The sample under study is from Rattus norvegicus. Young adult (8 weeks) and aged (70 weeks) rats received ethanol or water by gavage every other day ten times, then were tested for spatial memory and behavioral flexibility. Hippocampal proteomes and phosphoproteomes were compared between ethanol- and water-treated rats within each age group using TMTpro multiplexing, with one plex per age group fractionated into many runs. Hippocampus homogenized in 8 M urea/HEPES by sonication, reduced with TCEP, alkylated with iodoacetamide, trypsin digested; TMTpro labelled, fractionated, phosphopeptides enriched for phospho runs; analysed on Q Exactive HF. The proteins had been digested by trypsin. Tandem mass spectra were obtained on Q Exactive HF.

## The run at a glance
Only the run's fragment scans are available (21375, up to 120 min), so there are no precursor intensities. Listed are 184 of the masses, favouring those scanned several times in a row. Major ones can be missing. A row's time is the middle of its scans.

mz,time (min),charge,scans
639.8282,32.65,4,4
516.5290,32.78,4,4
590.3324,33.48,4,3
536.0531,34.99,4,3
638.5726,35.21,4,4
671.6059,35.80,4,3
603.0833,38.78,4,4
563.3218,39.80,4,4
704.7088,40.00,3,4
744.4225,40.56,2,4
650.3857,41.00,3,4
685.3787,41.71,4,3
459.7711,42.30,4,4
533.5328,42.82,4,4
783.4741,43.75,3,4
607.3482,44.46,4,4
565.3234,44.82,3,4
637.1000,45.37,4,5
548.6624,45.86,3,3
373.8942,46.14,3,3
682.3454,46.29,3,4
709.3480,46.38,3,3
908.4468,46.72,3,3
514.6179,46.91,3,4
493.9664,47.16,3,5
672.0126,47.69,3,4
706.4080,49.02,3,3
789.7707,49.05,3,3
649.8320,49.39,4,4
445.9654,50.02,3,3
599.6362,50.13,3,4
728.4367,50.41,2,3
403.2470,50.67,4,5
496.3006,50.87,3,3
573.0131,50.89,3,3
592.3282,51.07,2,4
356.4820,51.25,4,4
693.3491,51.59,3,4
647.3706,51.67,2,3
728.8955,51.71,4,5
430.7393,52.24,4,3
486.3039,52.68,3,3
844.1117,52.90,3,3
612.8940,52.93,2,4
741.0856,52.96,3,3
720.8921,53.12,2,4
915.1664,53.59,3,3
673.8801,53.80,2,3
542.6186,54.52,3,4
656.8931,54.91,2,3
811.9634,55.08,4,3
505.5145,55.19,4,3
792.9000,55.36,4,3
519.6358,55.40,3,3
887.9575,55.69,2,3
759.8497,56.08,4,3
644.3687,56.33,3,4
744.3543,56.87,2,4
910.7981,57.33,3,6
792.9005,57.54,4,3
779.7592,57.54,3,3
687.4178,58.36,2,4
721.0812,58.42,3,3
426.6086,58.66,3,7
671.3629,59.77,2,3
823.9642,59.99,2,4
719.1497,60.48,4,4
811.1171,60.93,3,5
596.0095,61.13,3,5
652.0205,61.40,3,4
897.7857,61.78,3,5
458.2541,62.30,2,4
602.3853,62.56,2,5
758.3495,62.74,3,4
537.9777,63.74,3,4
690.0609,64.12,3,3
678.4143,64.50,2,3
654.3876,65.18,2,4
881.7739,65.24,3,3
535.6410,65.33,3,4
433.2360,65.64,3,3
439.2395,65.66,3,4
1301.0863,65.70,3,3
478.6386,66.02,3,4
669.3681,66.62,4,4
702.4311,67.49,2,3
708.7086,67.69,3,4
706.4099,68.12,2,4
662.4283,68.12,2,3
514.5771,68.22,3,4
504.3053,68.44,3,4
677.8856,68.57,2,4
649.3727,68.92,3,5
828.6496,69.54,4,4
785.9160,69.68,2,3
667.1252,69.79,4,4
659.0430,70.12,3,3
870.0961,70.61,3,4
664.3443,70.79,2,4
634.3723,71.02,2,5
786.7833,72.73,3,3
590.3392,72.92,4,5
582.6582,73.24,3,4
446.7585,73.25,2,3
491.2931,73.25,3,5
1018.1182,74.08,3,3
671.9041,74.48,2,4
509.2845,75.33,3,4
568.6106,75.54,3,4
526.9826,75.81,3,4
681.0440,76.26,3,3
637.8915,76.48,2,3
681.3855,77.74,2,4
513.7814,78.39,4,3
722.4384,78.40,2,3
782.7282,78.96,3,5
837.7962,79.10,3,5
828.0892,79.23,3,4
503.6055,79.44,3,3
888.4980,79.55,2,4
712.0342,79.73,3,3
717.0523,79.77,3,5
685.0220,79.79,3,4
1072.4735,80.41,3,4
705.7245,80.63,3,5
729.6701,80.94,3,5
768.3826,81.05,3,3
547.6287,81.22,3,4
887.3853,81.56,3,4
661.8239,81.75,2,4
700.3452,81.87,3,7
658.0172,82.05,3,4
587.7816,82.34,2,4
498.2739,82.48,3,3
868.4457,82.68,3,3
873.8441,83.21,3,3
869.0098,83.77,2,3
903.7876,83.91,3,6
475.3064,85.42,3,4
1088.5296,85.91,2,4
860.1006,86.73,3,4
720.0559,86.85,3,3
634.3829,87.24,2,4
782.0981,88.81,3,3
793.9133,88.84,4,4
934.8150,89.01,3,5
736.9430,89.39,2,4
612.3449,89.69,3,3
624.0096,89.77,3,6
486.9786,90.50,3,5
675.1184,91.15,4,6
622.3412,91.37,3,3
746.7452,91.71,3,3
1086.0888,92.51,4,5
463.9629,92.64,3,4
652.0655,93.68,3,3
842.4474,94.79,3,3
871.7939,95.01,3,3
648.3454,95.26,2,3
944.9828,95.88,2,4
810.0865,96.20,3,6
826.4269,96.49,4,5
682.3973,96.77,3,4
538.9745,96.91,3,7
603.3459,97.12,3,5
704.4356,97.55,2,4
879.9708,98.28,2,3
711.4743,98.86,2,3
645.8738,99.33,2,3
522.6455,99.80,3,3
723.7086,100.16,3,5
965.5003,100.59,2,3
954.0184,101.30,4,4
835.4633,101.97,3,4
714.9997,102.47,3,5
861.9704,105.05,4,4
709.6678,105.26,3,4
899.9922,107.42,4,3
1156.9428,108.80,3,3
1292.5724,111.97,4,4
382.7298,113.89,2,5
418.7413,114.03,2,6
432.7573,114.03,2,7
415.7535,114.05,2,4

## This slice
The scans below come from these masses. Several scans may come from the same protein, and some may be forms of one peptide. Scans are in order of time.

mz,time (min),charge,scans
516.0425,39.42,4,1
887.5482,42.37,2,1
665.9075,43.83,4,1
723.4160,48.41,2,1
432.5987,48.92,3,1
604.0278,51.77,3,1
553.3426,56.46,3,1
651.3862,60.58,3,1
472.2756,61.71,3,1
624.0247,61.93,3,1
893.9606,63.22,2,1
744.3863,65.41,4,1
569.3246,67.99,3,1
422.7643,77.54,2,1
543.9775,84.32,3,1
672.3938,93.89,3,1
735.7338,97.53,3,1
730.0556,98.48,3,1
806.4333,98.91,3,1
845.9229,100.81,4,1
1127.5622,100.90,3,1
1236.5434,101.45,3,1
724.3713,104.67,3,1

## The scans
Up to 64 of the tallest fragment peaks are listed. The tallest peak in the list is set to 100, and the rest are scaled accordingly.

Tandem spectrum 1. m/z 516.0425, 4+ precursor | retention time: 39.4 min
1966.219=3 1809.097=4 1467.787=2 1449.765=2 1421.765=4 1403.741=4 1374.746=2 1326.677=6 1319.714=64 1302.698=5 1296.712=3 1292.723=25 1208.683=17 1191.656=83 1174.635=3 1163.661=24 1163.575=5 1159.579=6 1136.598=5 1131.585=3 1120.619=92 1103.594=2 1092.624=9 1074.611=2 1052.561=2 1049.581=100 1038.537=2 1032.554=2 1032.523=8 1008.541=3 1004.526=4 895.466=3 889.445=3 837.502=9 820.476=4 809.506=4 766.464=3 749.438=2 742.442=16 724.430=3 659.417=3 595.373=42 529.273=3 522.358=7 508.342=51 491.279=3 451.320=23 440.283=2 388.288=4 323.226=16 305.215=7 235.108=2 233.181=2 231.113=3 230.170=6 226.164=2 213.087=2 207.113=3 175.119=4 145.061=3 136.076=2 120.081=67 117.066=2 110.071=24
Shortlist:
- (+304.21)-ARPHAPDAAQFSGK(+304.21) (prob. 99%)
Protein: SHC-transforming protein 3 (Shc3, O70143)
Marked peaks:
Imm-H 110.07
internal SG-CO 117.07
Imm-F 120.08
internal SG 145.06
internal FS-CO 207.11
internal PD 213.09
y1^2 226.16
internal FS 235.11
tag ion 305.22
y1 451.32
y2 508.34
y3 595.37
y4-H2O 724.43
y4 742.44
b4-NH3 749.44
b4 766.46
a5 809.51
b5-NH3 820.48
b5 837.50
b7-NH3 1032.55
b7 1049.58
a8 1092.62
b8-NH3 1103.59
b8 1120.62
a9 1163.66
b9-NH3 1174.64
b9 1191.66
b10-NH3 1302.70
b10 1319.71
b11-NH3 1449.77

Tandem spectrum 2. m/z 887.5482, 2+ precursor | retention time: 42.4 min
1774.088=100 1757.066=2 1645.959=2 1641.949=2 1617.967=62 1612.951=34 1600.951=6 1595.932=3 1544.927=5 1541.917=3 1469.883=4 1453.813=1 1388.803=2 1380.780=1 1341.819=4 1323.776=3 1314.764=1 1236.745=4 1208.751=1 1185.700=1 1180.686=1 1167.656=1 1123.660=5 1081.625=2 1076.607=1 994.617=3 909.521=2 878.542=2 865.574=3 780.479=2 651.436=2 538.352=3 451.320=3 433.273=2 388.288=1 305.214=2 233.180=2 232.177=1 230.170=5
Shortlist:
- (+304.21)-QK(+304.21)EELSK(+304.21) (prob. 90%)
Protein: Dematin actin binding protein (Dmtn, A0A8I6AT61)
Marked peaks:
tag ion 305.21
b1 433.27
y1 451.32
y2 538.35
y3 651.44
y4 780.48
b2 865.57
precursor-H2O^2 878.54
y5 909.52
b3 994.62
b4 1123.66
a5 1208.75
b5 1236.75
b6 1323.78
y6 1341.82
precursor 1774.09

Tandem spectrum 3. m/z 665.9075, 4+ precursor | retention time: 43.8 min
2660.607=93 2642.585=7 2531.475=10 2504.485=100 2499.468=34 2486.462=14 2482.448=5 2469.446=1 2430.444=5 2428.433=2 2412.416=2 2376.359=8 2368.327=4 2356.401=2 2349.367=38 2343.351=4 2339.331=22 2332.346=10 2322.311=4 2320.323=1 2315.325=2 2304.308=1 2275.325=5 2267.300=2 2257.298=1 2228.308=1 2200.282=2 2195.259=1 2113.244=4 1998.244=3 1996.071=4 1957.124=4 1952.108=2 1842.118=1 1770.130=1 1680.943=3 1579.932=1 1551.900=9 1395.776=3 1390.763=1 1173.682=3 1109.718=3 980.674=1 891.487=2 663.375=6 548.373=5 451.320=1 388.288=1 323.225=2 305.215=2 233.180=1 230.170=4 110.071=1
Shortlist:
- (+304.21)-RSDVELK(+304.21)DEK(+304.21)PK(+304.21) (prob. 90%)
Protein: UPF3B, regulator of nonsense mediated mRNA decay (Upf3b, A0A0U1RRP3)
Marked peaks:
tag ion 305.22
y1 451.32
y2 548.37
b3 663.38
b5 891.49
y3 980.67
y4 1109.72
b8 1551.90
b9 1680.94
y7 1770.13
y9 1998.24
b10 2113.24
precursor 2660.61

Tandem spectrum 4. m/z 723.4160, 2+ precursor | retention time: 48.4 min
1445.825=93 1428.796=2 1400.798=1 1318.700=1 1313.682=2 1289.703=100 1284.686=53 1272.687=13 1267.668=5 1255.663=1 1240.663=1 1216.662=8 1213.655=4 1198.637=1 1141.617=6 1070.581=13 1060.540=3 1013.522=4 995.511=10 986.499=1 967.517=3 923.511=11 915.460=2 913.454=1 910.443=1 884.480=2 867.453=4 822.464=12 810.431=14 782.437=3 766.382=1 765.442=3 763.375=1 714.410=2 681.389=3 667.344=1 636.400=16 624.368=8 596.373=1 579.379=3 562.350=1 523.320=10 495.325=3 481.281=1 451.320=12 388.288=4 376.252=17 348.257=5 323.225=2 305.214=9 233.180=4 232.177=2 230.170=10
Shortlist:
- (+304.21)-AFTGEGQK(+304.21) (prob. 99%)
Protein: NSFL1 cofactor p47 (Nsfl1c, O35987)
Marked peaks:
tag ion 305.21
a1 348.26
b1 376.25
y1 451.32
a2 495.33
b2 523.32
y2-NH3 562.35
y2 579.38
a3 596.37
b3 624.37
y3 636.40
b4 681.39
precursor-H2O^2 714.41
y4 765.44
a5 782.44
b5 810.43
y5 822.46
b6 867.45
y6 923.51
a7 967.52
b7 995.51
y7 1070.58
precursor 1445.83

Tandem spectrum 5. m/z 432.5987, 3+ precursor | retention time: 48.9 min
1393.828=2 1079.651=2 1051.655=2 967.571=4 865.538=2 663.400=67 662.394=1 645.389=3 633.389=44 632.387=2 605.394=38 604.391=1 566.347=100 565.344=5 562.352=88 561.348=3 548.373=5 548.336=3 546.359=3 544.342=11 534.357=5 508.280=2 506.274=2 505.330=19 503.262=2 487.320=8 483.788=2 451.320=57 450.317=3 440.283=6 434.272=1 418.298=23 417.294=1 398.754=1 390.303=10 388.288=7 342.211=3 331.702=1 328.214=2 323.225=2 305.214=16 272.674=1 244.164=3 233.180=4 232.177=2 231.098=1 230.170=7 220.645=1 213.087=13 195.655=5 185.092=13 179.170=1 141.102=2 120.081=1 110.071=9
Shortlist:
- (+304.21)-ISGAPDK(+304.21) (prob. 99%)
Protein: Myelin-associated glycoprotein (Mag, P07722)
Marked peaks:
internal PD-CO 185.09
internal PD 213.09
tag ion 305.21
a1 390.30
b1 418.30
y1 451.32
b2-H2O 487.32
b2 505.33
a3 534.36
b3-H2O 544.34
y2-H2O 548.34
b3 562.35
y2 566.35
a4 605.39
b4 633.39
y3-H2O 645.39
y3 663.40

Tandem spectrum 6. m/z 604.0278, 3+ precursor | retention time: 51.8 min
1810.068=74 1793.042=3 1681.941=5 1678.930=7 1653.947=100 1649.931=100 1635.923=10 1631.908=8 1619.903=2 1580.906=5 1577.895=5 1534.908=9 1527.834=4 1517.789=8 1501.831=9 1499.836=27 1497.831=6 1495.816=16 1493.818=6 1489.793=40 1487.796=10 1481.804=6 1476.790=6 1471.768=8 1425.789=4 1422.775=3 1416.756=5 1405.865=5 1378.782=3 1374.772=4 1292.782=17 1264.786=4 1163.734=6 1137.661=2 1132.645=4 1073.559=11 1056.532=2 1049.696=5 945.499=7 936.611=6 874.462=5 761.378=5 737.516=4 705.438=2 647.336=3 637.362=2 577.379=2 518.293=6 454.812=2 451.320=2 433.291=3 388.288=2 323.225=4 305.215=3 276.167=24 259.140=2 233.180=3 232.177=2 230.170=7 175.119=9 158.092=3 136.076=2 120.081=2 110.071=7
Shortlist:
- (+304.21)-K(+304.21)QALNEIETR (prob. 99%)
Protein: Syntaxin-1B (Stx1b, P61265)
Marked peaks:
y1-NH3 158.09
y1 175.12
y2-NH3 259.14
y2 276.17
tag ion 305.22
b2^2 433.29
y4 518.29
y5 647.34
b1 737.52
y6 761.38
y7 874.46
b3 936.61
y8 945.50
b4 1049.70
y9-NH3 1056.53
y9 1073.56
b5 1163.73
a6 1264.79
b6 1292.78
b7 1405.87
b8 1534.91
precursor 1810.07

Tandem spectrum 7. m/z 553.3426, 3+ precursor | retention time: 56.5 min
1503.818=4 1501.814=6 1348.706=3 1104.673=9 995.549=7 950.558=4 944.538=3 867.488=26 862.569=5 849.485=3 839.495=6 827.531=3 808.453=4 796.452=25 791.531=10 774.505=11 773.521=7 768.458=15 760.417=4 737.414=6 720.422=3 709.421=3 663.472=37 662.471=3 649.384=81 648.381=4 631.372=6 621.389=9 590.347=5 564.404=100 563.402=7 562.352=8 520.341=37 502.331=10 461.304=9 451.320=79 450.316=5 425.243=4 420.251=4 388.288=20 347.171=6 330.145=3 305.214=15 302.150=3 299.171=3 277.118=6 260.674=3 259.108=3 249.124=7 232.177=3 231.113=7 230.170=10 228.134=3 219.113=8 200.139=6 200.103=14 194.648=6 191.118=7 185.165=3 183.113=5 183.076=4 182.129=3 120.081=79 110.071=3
Shortlist:
- SK(+304.21)EFAQVIK(+304.21) (prob. 99%)
Protein: Fumarate hydratase, mitochondrial (Fh, P14408)
Marked peaks:
Imm-F 120.08
internal FA-CO 191.12
internal AQ 200.10
internal QV-CO 200.14
internal FA 219.11
internal QV 228.13
internal EF-CO 249.12
internal EF-H2O 259.11
b2^2 260.67
internal EF 277.12
internal AQV 299.17
tag ion 305.21
internal FAQ 347.17
b5-H2O^2 425.24
y1 451.32
b2-H2O 502.33
b2 520.34
internal K(+304.21)E 562.35
y2 564.40
a3 621.39
b3-H2O 631.37
b3 649.38
y3 663.47
internal K(+304.21)EF 709.42
a4 768.46
y4-H2O 773.52
y4-NH3 774.51
y4 791.53
b4 796.45
a5 839.50
b5-H2O 849.49
y5 862.57
b5 867.49
b6 995.55

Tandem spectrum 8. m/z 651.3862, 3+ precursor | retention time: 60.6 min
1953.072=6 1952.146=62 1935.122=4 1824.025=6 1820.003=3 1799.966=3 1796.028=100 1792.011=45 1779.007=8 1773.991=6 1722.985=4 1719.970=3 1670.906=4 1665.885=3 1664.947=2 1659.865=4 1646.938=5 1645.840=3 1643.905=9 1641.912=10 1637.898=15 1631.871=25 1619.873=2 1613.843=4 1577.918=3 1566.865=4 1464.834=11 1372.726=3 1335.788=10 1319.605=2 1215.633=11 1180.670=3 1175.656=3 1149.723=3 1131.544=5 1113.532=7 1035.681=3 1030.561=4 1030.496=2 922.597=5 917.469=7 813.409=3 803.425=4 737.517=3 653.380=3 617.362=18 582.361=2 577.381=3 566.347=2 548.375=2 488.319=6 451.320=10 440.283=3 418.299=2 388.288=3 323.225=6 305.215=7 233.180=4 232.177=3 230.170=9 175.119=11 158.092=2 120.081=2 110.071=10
Shortlist:
- (+304.21)-K(+304.21)GQLNADEISLR (prob. 99%)
Protein: Eukaryotic translation initiation factor 4 gamma 2 (Eif4g2, A0ABZ3NNC4)
Marked peaks:
y1-NH3 158.09
y1 175.12
tag ion 305.22
y4 488.32
y5 617.36
b1 737.52
y7 803.43
y8 917.47
b3 922.60
y9 1030.56
b4 1035.68
b5 1149.72
y11 1215.63
b7 1335.79
b8 1464.83
b9 1577.92
b10-H2O 1646.94
b10 1664.95
precursor 1952.15

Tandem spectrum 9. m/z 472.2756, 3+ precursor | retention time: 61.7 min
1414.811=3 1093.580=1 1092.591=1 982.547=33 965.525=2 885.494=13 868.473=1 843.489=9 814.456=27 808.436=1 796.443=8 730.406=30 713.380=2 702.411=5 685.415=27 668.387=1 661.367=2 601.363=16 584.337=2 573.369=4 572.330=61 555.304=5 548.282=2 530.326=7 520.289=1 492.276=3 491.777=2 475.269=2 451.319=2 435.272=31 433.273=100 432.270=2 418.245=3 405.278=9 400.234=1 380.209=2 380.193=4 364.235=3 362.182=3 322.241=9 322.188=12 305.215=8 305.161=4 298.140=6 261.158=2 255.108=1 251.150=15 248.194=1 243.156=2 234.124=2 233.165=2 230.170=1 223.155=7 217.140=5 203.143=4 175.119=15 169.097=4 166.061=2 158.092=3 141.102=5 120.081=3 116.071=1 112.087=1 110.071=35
Shortlist:
- (+304.21)-QPAELHLFR (prob. 99%)
Protein: 85/88 kDa calcium-independent phospholipase A2 (Pla2g6, P97570)
Marked peaks:
Imm-H 110.07
Imm-R-NH3 112.09
Imm-F 120.08
internal PA-CO 141.10
y1-NH3 158.09
internal PA 169.10
y1 175.12
internal LH-CO 223.16
internal LF-CO 233.17
internal LH 251.15
internal LF 261.16
internal PAE 298.14
y2-NH3 305.16
tag ion 305.22
y2 322.19
internal ELH-H2O 362.18
internal LHL 364.24
internal ELH 380.19
a1 405.28
y3-NH3 418.25
b1 433.27
y3 435.27
y8^2 491.78
b2 530.33
internal PAELH 548.28
y4-NH3 555.30
y4 572.33
a3 573.37
b3-NH3 584.34
b3 601.36
internal PAELHL 661.37
y5-NH3 668.39
y5 685.42
a4 702.41
b4-NH3 713.38
b4 730.41
y6-H2O 796.44
y6 814.46
b5 843.49
y7-NH3 868.47
y7 885.49
y8-NH3 965.53
y8 982.55
precursor 1414.81

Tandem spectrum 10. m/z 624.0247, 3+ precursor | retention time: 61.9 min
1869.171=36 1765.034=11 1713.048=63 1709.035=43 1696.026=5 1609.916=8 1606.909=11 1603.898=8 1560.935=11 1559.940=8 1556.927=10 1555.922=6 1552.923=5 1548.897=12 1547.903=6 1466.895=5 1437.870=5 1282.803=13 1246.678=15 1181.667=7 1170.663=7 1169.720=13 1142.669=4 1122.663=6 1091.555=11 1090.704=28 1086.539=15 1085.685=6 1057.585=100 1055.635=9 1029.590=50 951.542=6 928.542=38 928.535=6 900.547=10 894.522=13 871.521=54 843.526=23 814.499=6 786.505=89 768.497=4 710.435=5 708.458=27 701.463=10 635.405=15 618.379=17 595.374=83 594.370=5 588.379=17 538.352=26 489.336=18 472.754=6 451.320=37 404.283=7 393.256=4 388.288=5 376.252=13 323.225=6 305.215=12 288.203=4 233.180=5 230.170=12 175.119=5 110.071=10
Shortlist:
- (+304.21)-AIEM(+57.02)LGGELGSK(+304.21) (prob. 70%)
Protein: Fumarate hydratase, mitochondrial (Fh, P14408), if the peptide is right
Marked peaks:
tag ion 305.22
b1 376.25
y1 451.32
b2 489.34
y2 538.35
y3 595.37
b3 618.38
y4 708.46
y6 894.52
y7 951.54

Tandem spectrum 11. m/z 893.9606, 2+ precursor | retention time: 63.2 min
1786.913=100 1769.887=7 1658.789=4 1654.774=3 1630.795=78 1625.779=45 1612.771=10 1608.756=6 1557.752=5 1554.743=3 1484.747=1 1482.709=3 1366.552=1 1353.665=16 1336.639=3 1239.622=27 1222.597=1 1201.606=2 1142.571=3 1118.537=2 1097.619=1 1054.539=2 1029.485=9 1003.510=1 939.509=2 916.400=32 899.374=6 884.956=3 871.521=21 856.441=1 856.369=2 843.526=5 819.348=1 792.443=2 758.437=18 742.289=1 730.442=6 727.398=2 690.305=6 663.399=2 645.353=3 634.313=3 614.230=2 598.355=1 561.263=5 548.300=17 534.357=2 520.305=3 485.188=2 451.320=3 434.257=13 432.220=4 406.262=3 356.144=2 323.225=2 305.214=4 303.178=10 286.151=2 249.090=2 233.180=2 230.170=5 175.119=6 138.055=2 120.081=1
Shortlist:
- (+304.21)-ENPLLPEEEEQR (prob. 99%)
Protein: Eukaryotic translation initiation factor 4 gamma 2 (Eif4g2, A0ABZ3NNC4)
Marked peaks:
y1 175.12
y2-NH3 286.15
y2 303.18
tag ion 305.21
internal PEE 356.14
a1 406.26
y3 432.22
b1 434.26
internal PEEE 485.19
a2 520.31
b2 548.30
y4 561.26
internal PEEEE 614.23
b3 645.35
y5 690.31
a4 730.44
internal PEEEEQ 742.29
b4 758.44
y6 819.35
a5 843.53
b5 871.52
precursor-H2O^2 884.96
y7-NH3 899.37
y7 916.40
y8 1029.49
b7 1097.62
y9 1142.57
y10-NH3 1222.60
y10 1239.62
y11-NH3 1336.64
y11 1353.67
b10 1484.75
precursor 1786.91

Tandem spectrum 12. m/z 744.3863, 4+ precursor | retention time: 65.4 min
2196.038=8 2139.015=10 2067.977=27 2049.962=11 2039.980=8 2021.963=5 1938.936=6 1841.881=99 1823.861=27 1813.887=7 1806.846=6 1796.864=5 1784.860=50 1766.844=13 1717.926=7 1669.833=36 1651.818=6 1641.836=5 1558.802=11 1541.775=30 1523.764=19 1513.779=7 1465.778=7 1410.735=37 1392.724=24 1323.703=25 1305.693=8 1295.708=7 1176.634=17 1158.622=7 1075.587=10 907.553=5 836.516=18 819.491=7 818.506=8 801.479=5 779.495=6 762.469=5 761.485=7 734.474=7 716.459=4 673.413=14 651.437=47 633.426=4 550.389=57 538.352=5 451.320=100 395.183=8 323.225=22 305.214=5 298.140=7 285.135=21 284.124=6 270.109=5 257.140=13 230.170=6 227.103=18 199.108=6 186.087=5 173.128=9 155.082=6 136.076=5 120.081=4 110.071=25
Shortlist:
- (+304.21)-HFQGTSITFSMQDGPEAGQTVK(+304.21) (prob. 99%)
Protein: Bis(5'-adenosyl)-triphosphatase (Fhit, Q9JIX3)
Marked peaks:
Imm-H 110.07
Imm-F 120.08
internal GP 155.08
internal QG 186.09
internal PE-CO 199.11
internal PE 227.10
internal DGP 270.11
internal GPE 284.12
internal PEA 298.14
tag ion 305.21
y1 451.32
y2 550.39
y3-H2O 633.43
y3 651.44
y4-H2O 761.49
y4-NH3 762.47
y4 779.50
y5-H2O 818.51
y5-NH3 819.49
y5 836.52
y6 907.55
b7 1075.59
b8-H2O 1158.62
b8 1176.63
a9 1295.71
y10 1305.69
b9 1323.70
b10-H2O 1392.72
b10 1410.74
a11 1513.78
b11-H2O 1523.76
b11 1541.78
a12 1641.84
y13 1651.82
b12 1669.83
b13-H2O 1766.84
b13 1784.86
a14 1813.89
b14-H2O 1823.86
b14 1841.88
b15 1938.94
a16 2039.98
b16-H2O 2049.96
b16 2067.98
b17 2139.02
b18 2196.04

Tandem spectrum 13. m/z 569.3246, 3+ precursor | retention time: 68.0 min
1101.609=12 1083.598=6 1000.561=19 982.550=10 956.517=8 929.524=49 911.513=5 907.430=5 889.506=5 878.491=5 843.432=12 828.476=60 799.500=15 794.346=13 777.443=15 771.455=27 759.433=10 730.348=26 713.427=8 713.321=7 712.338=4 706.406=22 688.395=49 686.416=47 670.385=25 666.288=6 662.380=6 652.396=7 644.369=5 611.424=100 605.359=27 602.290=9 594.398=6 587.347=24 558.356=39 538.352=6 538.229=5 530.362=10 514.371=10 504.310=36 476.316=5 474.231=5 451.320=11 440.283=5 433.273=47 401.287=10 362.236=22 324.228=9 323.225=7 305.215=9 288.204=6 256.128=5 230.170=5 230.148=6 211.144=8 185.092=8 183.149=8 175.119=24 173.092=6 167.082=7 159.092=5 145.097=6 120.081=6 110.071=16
Shortlist:
- (+304.21)-QATTATGC(+57.02)PLLIR (prob. 99%)
Protein: Myotubularin related protein 7 (Mtmr7, A0A8I6GGY0)
Marked peaks:
internal AT-CO 145.10
internal AT 173.09
y1 175.12
internal PL-CO 183.15
internal PL 211.14
y2 288.20
tag ion 305.22
internal PLL 324.23
y3 401.29
b1 433.27
a2 476.32
b2 504.31
y4 514.37
b3-H2O 587.35
y5-NH3 594.40
b3 605.36
y5 611.42
b4-H2O 688.40
b4 706.41
b5-H2O 759.43
y6 771.46
b5 777.44
y7 828.48
b6 878.49
y8-H2O 911.51
y8 929.52
y9-H2O 982.55
y9 1000.56
y10-H2O 1083.60
y10 1101.61

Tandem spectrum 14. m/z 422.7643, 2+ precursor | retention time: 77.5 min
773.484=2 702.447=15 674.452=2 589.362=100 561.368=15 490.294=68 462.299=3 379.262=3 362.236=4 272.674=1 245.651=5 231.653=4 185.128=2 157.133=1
Shortlist: none found

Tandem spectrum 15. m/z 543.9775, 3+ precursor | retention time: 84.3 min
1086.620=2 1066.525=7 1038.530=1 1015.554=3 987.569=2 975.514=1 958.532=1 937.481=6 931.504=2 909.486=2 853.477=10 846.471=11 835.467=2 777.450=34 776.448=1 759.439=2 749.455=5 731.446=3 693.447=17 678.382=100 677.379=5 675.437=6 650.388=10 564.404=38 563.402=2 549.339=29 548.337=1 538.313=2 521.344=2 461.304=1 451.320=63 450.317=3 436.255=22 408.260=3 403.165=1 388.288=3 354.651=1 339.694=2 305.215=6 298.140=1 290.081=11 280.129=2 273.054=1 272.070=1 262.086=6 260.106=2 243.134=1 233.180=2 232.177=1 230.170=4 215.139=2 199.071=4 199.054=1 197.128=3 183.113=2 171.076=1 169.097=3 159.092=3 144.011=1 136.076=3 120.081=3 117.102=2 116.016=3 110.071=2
Shortlist:
- (+304.21)-MLEVC(+57.02)ELK(+304.21) (prob. 99%)
Protein: Myotubularin related protein 7 (Mtmr7, A0A8I6GGY0)
Marked peaks:
internal LE-CO 215.14
internal LE 243.13
internal VC(+57.02) 260.11
internal C(+57.02)E-CO 262.09
internal C(+57.02)E-H2O 272.07
internal C(+57.02)E 290.08
tag ion 305.22
internal C(+57.02)EL 403.17
a1 408.26
b1 436.26
y1 451.32
a2 521.34
b2 549.34
y2 564.40
a3 650.39
y3-H2O 675.44
b3 678.38
y3 693.45
a4 749.46
b4-H2O 759.44
b4 777.45
y4-H2O 835.47
y4 853.48
a5 909.49
b5 937.48
a6 1038.53
b6 1066.53

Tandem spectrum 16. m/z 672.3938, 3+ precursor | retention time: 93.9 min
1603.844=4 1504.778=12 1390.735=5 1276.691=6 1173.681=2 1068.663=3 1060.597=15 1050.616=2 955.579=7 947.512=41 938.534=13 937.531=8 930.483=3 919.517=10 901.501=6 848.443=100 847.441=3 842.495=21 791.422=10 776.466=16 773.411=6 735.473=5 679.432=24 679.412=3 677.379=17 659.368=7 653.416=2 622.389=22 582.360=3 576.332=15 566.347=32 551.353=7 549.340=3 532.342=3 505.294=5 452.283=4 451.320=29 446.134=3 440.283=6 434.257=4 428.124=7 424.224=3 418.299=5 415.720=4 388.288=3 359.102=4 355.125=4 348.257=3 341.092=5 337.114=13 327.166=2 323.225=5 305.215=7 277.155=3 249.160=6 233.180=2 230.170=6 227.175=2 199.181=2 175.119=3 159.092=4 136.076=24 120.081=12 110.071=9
Shortlist:
- (+304.21)-EAATNGVLLYLDK(+304.21) (prob. 99%)
Protein: Similar to cerebellin 4 (Cbln4, A6KKW1)
Marked peaks:
Imm-Y 136.08
internal LL-CO 199.18
internal LL 227.18
internal LY-CO 249.16
internal LY 277.16
tag ion 305.22
b1 434.26
y1 451.32
b2 505.29
y2 566.35
b3 576.33
b4-H2O 659.37
b4 677.38
y3 679.43
b5-H2O 773.41
b5 791.42
y4 842.50
b6 848.44
a7 919.52
b7-NH3 930.48
b7 947.51
y5 955.58
b8 1060.60
y6 1068.66
b9 1173.68

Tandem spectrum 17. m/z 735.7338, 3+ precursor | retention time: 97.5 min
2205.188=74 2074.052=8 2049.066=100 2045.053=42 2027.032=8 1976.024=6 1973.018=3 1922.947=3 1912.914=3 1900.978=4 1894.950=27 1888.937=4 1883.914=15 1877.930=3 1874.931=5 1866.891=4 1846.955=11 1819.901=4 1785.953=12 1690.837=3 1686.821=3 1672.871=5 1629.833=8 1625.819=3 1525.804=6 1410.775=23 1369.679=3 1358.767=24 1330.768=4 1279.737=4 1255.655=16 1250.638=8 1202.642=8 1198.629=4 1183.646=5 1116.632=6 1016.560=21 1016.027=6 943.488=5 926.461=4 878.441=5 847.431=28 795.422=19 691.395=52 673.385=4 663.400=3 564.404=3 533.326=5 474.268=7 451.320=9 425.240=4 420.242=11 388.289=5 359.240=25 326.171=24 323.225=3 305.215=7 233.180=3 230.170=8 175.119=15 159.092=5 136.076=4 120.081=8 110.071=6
Shortlist:
- (+304.21)-DLFDMK(+304.21)PFEDALR (prob. 99%)
Protein: SHC-transforming protein 3 (Shc3, O70143) (or a close relative)
Marked peaks:
Imm-F 120.08
y1 175.12
tag ion 305.22
y3 359.24
b1 420.24
y4 474.27
b2 533.33
b4 795.42
y7 847.43
b5 926.46
y8 1279.74
a6 1330.77
b6 1358.77
y9 1410.78
y10 1525.80
y11 1672.87
y12 1785.95
b10 1846.96
b11-NH3 1900.98
precursor 2205.19

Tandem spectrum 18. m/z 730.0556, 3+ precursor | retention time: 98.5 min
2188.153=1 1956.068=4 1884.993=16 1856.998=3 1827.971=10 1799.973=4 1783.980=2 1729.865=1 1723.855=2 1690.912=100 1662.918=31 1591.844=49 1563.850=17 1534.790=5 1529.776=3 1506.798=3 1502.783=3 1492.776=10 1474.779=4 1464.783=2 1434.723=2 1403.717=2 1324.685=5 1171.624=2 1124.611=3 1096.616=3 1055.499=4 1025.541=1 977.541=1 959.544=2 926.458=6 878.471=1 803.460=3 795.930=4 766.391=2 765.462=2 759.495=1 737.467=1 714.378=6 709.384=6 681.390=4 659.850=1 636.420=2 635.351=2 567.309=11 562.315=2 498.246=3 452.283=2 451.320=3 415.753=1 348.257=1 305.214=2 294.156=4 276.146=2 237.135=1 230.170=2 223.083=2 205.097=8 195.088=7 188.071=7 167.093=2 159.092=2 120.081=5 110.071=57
Shortlist:
- (+304.21)-FDFPDELRPAVVHGVW (prob. 99%)
Protein: Myelin-associated glycoprotein (Mag, P07722)
Marked peaks:
Imm-H 110.07
Imm-F 120.08
Imm-W 159.09
internal HG-CO 167.09
internal HG 195.09
y1 205.10
internal VH 237.14
internal VHG 294.16
tag ion 305.21
b1 452.28
y4 498.25
b2 567.31
b3 714.38
b5 926.46
b6 1055.50
b8 1324.69
b9-H2O 1403.72
a10 1464.78
y13 1474.78
b10 1492.78
a11 1563.85
b11 1591.84
a12 1662.92
b12 1690.91
a13 1799.97
b13 1827.97
a14 1857.00
b14 1884.99
precursor 2188.15

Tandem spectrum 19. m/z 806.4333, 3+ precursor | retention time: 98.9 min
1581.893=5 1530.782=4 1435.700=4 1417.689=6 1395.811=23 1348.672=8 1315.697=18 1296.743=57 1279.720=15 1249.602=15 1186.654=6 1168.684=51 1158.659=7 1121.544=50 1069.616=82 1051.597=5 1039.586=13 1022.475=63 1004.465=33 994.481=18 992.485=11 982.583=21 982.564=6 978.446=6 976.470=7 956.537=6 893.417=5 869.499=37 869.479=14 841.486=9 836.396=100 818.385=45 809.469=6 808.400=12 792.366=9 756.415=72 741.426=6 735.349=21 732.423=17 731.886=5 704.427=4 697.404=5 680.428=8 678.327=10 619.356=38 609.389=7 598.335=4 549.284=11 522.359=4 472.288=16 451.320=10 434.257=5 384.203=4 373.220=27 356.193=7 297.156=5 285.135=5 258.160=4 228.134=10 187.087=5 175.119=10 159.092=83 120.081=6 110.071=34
Shortlist:
- (+304.21)-EDEGTWVQVSLLHFVPTR (prob. 99%)
Protein: Myelin-associated glycoprotein (Mag, P07722)
Marked peaks:
Imm-H 110.07
Imm-F 120.08
Imm-W 159.09
y1 175.12
y4-NH3^2 228.13
internal HF 285.14
y3-NH3 356.19
y3 373.22
internal HFV 384.20
b1 434.26
y4 472.29
b2 549.28
y5 619.36
b3 678.33
b4 735.35
y6 756.42
a5 808.40
b5-H2O 818.39
b5 836.40
y7 869.50
y8 982.58
a6 994.48
b6-H2O 1004.47
b6 1022.48
y9-H2O 1051.60
y9 1069.62
b7 1121.54
y10 1168.68
b8 1249.60
y11-NH3 1279.72
y11 1296.74
b9 1348.67
y12 1395.81
b10-H2O 1417.69
b10 1435.70
b11-H2O 1530.78
y13 1581.89

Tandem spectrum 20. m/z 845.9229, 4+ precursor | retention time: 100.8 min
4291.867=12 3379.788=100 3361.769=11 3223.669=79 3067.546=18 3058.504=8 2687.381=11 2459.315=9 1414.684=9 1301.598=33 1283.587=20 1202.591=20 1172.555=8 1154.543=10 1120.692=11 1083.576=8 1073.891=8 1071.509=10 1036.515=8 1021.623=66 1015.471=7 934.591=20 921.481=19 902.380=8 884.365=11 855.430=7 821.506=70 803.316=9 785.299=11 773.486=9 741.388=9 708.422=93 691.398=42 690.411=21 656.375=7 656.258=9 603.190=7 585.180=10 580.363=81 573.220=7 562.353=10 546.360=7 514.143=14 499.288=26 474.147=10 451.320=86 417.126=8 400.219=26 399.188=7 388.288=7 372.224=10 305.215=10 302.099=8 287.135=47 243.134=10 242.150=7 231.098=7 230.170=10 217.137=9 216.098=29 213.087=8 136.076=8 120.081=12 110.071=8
Shortlist:
- SQAIVNQNSETELMLEGDDDAVSLLQEK(+304.21) (prob. 99%)
Protein: Neurobeachin (Nbea, A0A8I6AP41)
Marked peaks:
internal ET-H2O 213.09
b2 216.10
internal ET 231.10
internal LQ 242.15
internal EL 243.13
b3 287.14
internal EGD 302.10
tag ion 305.22
a4 372.22
b4 400.22
internal EGDD 417.13
y1 451.32
b5 499.29
y2-H2O 562.35
y2 580.36
y3-H2O 690.41
y3-NH3 691.40
y3 708.42
b7 741.39
y4 821.51
b8 855.43
y5 934.59
y6 1021.62
b10 1071.51
y7 1120.69
b11-H2O 1154.54
b11 1172.56
b12-H2O 1283.59
b12 1301.60
b13 1414.68

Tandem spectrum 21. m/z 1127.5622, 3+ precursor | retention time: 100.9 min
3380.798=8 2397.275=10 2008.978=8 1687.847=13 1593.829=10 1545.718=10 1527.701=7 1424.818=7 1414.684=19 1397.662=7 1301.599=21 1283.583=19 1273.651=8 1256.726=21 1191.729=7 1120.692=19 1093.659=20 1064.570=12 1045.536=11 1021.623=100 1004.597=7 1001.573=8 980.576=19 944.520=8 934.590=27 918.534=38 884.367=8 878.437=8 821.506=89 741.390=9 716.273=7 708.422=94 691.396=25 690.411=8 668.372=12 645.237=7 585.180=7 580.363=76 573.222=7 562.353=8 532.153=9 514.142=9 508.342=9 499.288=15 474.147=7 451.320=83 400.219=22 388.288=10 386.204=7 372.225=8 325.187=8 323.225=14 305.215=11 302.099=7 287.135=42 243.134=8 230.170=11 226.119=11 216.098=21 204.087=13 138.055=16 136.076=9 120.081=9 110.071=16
The same neutral mass as scan 20, at another charge and at about the same time. The peaks in common include scan 20's b13, y1, y2, y3, y4, y5, y6 and y7.
Shortlist:
- SQAIVNQNSETELMLEGDDDAVSLLQEK(+304.21) (prob. 99%)
Protein: Neurobeachin (Nbea, A0A8I6AP41)
Marked peaks:
b2 216.10
internal EL 243.13
b3 287.14
internal EGD 302.10
tag ion 305.22
a4 372.23
b4 400.22
y1 451.32
b5 499.29
y2-H2O 562.35
y2 580.36
y3-H2O 690.41
y3-NH3 691.40
y3 708.42
b7 741.39
y4 821.51
y5 934.59
y6-NH3 1004.60
y6 1021.62
y7 1120.69
y8 1191.73
b12-H2O 1283.58
b12 1301.60
b13-NH3 1397.66
b13 1414.68
b14-H2O 1527.70
b14 1545.72
y12 1593.83

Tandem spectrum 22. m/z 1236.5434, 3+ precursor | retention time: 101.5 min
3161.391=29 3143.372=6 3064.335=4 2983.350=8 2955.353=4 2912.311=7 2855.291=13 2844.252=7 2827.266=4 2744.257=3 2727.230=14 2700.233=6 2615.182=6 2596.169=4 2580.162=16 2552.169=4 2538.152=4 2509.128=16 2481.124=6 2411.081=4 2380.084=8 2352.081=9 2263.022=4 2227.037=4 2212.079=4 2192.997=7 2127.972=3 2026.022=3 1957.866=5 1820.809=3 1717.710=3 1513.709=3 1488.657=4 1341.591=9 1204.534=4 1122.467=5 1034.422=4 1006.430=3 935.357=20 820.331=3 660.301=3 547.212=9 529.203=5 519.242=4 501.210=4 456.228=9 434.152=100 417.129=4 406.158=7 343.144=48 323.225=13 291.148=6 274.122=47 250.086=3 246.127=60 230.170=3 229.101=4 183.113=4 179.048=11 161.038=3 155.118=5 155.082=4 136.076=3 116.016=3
Shortlist: unassigned

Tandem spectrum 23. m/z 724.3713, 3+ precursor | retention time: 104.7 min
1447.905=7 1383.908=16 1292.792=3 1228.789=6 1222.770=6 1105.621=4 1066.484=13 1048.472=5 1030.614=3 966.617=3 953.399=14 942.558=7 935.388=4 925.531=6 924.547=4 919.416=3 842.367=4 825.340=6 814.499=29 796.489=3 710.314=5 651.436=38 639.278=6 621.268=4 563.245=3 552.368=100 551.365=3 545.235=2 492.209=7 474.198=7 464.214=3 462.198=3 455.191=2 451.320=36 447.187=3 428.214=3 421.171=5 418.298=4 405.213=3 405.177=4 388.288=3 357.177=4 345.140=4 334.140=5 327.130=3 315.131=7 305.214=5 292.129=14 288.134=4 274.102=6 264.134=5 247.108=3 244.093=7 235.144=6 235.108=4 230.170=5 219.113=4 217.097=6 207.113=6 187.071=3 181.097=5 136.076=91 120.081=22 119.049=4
Shortlist:
- FSADAFADQLYQYVTK(+304.21) (prob. 99%)
Protein: Alpha-1,3/1,6-mannosyltransferase ALG2 (Alg2, A6KJG8)
Marked peaks:
Imm-F 120.08
Imm-Y 136.08
internal AD 187.07
a2 207.11
b2-H2O 217.10
internal AF 219.11
b2 235.11
internal DQ 244.09
internal YQ-CO 264.13
internal SAD 274.10
b3-H2O 288.13
internal YQ 292.13
tag ion 305.21
internal ADQ 315.13
internal DAF 334.14
internal SADA 345.14
internal DQL 357.18
internal ADAF 405.18
internal QLY 405.21
b4 421.17
internal ADQL 428.21
y1 451.32
internal YQY 455.19
internal FADQ 462.20
a5 464.21
b5-H2O 474.20
b5 492.21
y2 552.37
b6-H2O 621.27
b6 639.28
y3 651.44
b7 710.31
y4-H2O 796.49
y4 814.50
b8 825.34
y5-H2O 924.55
y5-NH3 925.53
b9-H2O 935.39
y5 942.56
b9 953.40
b10-H2O 1048.47
b10 1066.48
y6 1105.62

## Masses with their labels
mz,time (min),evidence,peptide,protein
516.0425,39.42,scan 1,(+304.21)-ARPHAPDAAQFSGK(+304.21),Shc3
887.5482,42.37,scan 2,(+304.21)-QK(+304.21)EELSK(+304.21),Dmtn
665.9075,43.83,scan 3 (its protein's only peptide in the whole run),(+304.21)-RSDVELK(+304.21)DEK(+304.21)PK(+304.21),Upf3b (rests on one peptide)
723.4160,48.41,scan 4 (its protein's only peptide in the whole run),(+304.21)-AFTGEGQK(+304.21),Nsfl1c (rests on one peptide)
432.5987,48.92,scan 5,(+304.21)-ISGAPDK(+304.21),Mag
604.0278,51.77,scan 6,(+304.21)-K(+304.21)QALNEIETR,Stx1b
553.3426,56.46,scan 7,SK(+304.21)EFAQVIK(+304.21),Fh
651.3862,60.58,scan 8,(+304.21)-K(+304.21)GQLNADEISLR,Eif4g2
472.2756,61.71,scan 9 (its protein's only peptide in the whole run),(+304.21)-QPAELHLFR,Pla2g6 (rests on one peptide)
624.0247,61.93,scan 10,(+304.21)-AIEM(+57.02)LGGELGSK(+304.21) (uncertain),"Fh, if the peptide is right"
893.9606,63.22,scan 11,(+304.21)-ENPLLPEEEEQR,Eif4g2
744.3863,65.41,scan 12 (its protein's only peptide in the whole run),(+304.21)-HFQGTSITFSMQDGPEAGQTVK(+304.21),Fhit (rests on one peptide)
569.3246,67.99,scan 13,(+304.21)-QATTATGC(+57.02)PLLIR,Mtmr7
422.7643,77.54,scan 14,unassigned,-
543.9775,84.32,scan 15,(+304.21)-MLEVC(+57.02)ELK(+304.21),Mtmr7
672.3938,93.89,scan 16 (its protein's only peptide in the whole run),(+304.21)-EAATNGVLLYLDK(+304.21),Cbln4 (rests on one peptide)
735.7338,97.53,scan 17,(+304.21)-DLFDMK(+304.21)PFEDALR,Shc3 (or a close relative)
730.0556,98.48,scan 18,(+304.21)-FDFPDELRPAVVHGVW,Mag
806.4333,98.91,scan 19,(+304.21)-EDEGTWVQVSLLHFVPTR,Mag
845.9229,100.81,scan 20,SQAIVNQNSETELMLEGDDDAVSLLQEK(+304.21),Nbea
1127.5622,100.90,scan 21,SQAIVNQNSETELMLEGDDDAVSLLQEK(+304.21),Nbea
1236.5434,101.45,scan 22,unassigned,-
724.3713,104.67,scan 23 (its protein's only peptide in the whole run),FSADAFADQLYQYVTK(+304.21),Alg2 (rests on one peptide)

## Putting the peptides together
- Scans 1 and 17: 2 peptides of SHC-transforming protein 3 (Shc3, O70143). These scans cover residues 362-375 and 449-461 of its 594 residues. 1 of the peptides could also come from a close relative.
- Scans 5, 18 and 19: 3 peptides of Myelin-associated glycoprotein (Mag, P07722). These scans cover residues 44-59, 191-208 and 564-570 of its 626 residues.
- Scans 8 and 11: 2 peptides of Eukaryotic translation initiation factor 4 gamma 2 (Eif4g2, A0ABZ3NNC4). These scans cover residues 189-200 and 463-474 of its 906 residues.
- Scans 13 and 15: 2 peptides of Myotubularin related protein 7 (Mtmr7, A0A8I6GGY0). These scans cover residues 85-97 and 310-317 of its 684 residues.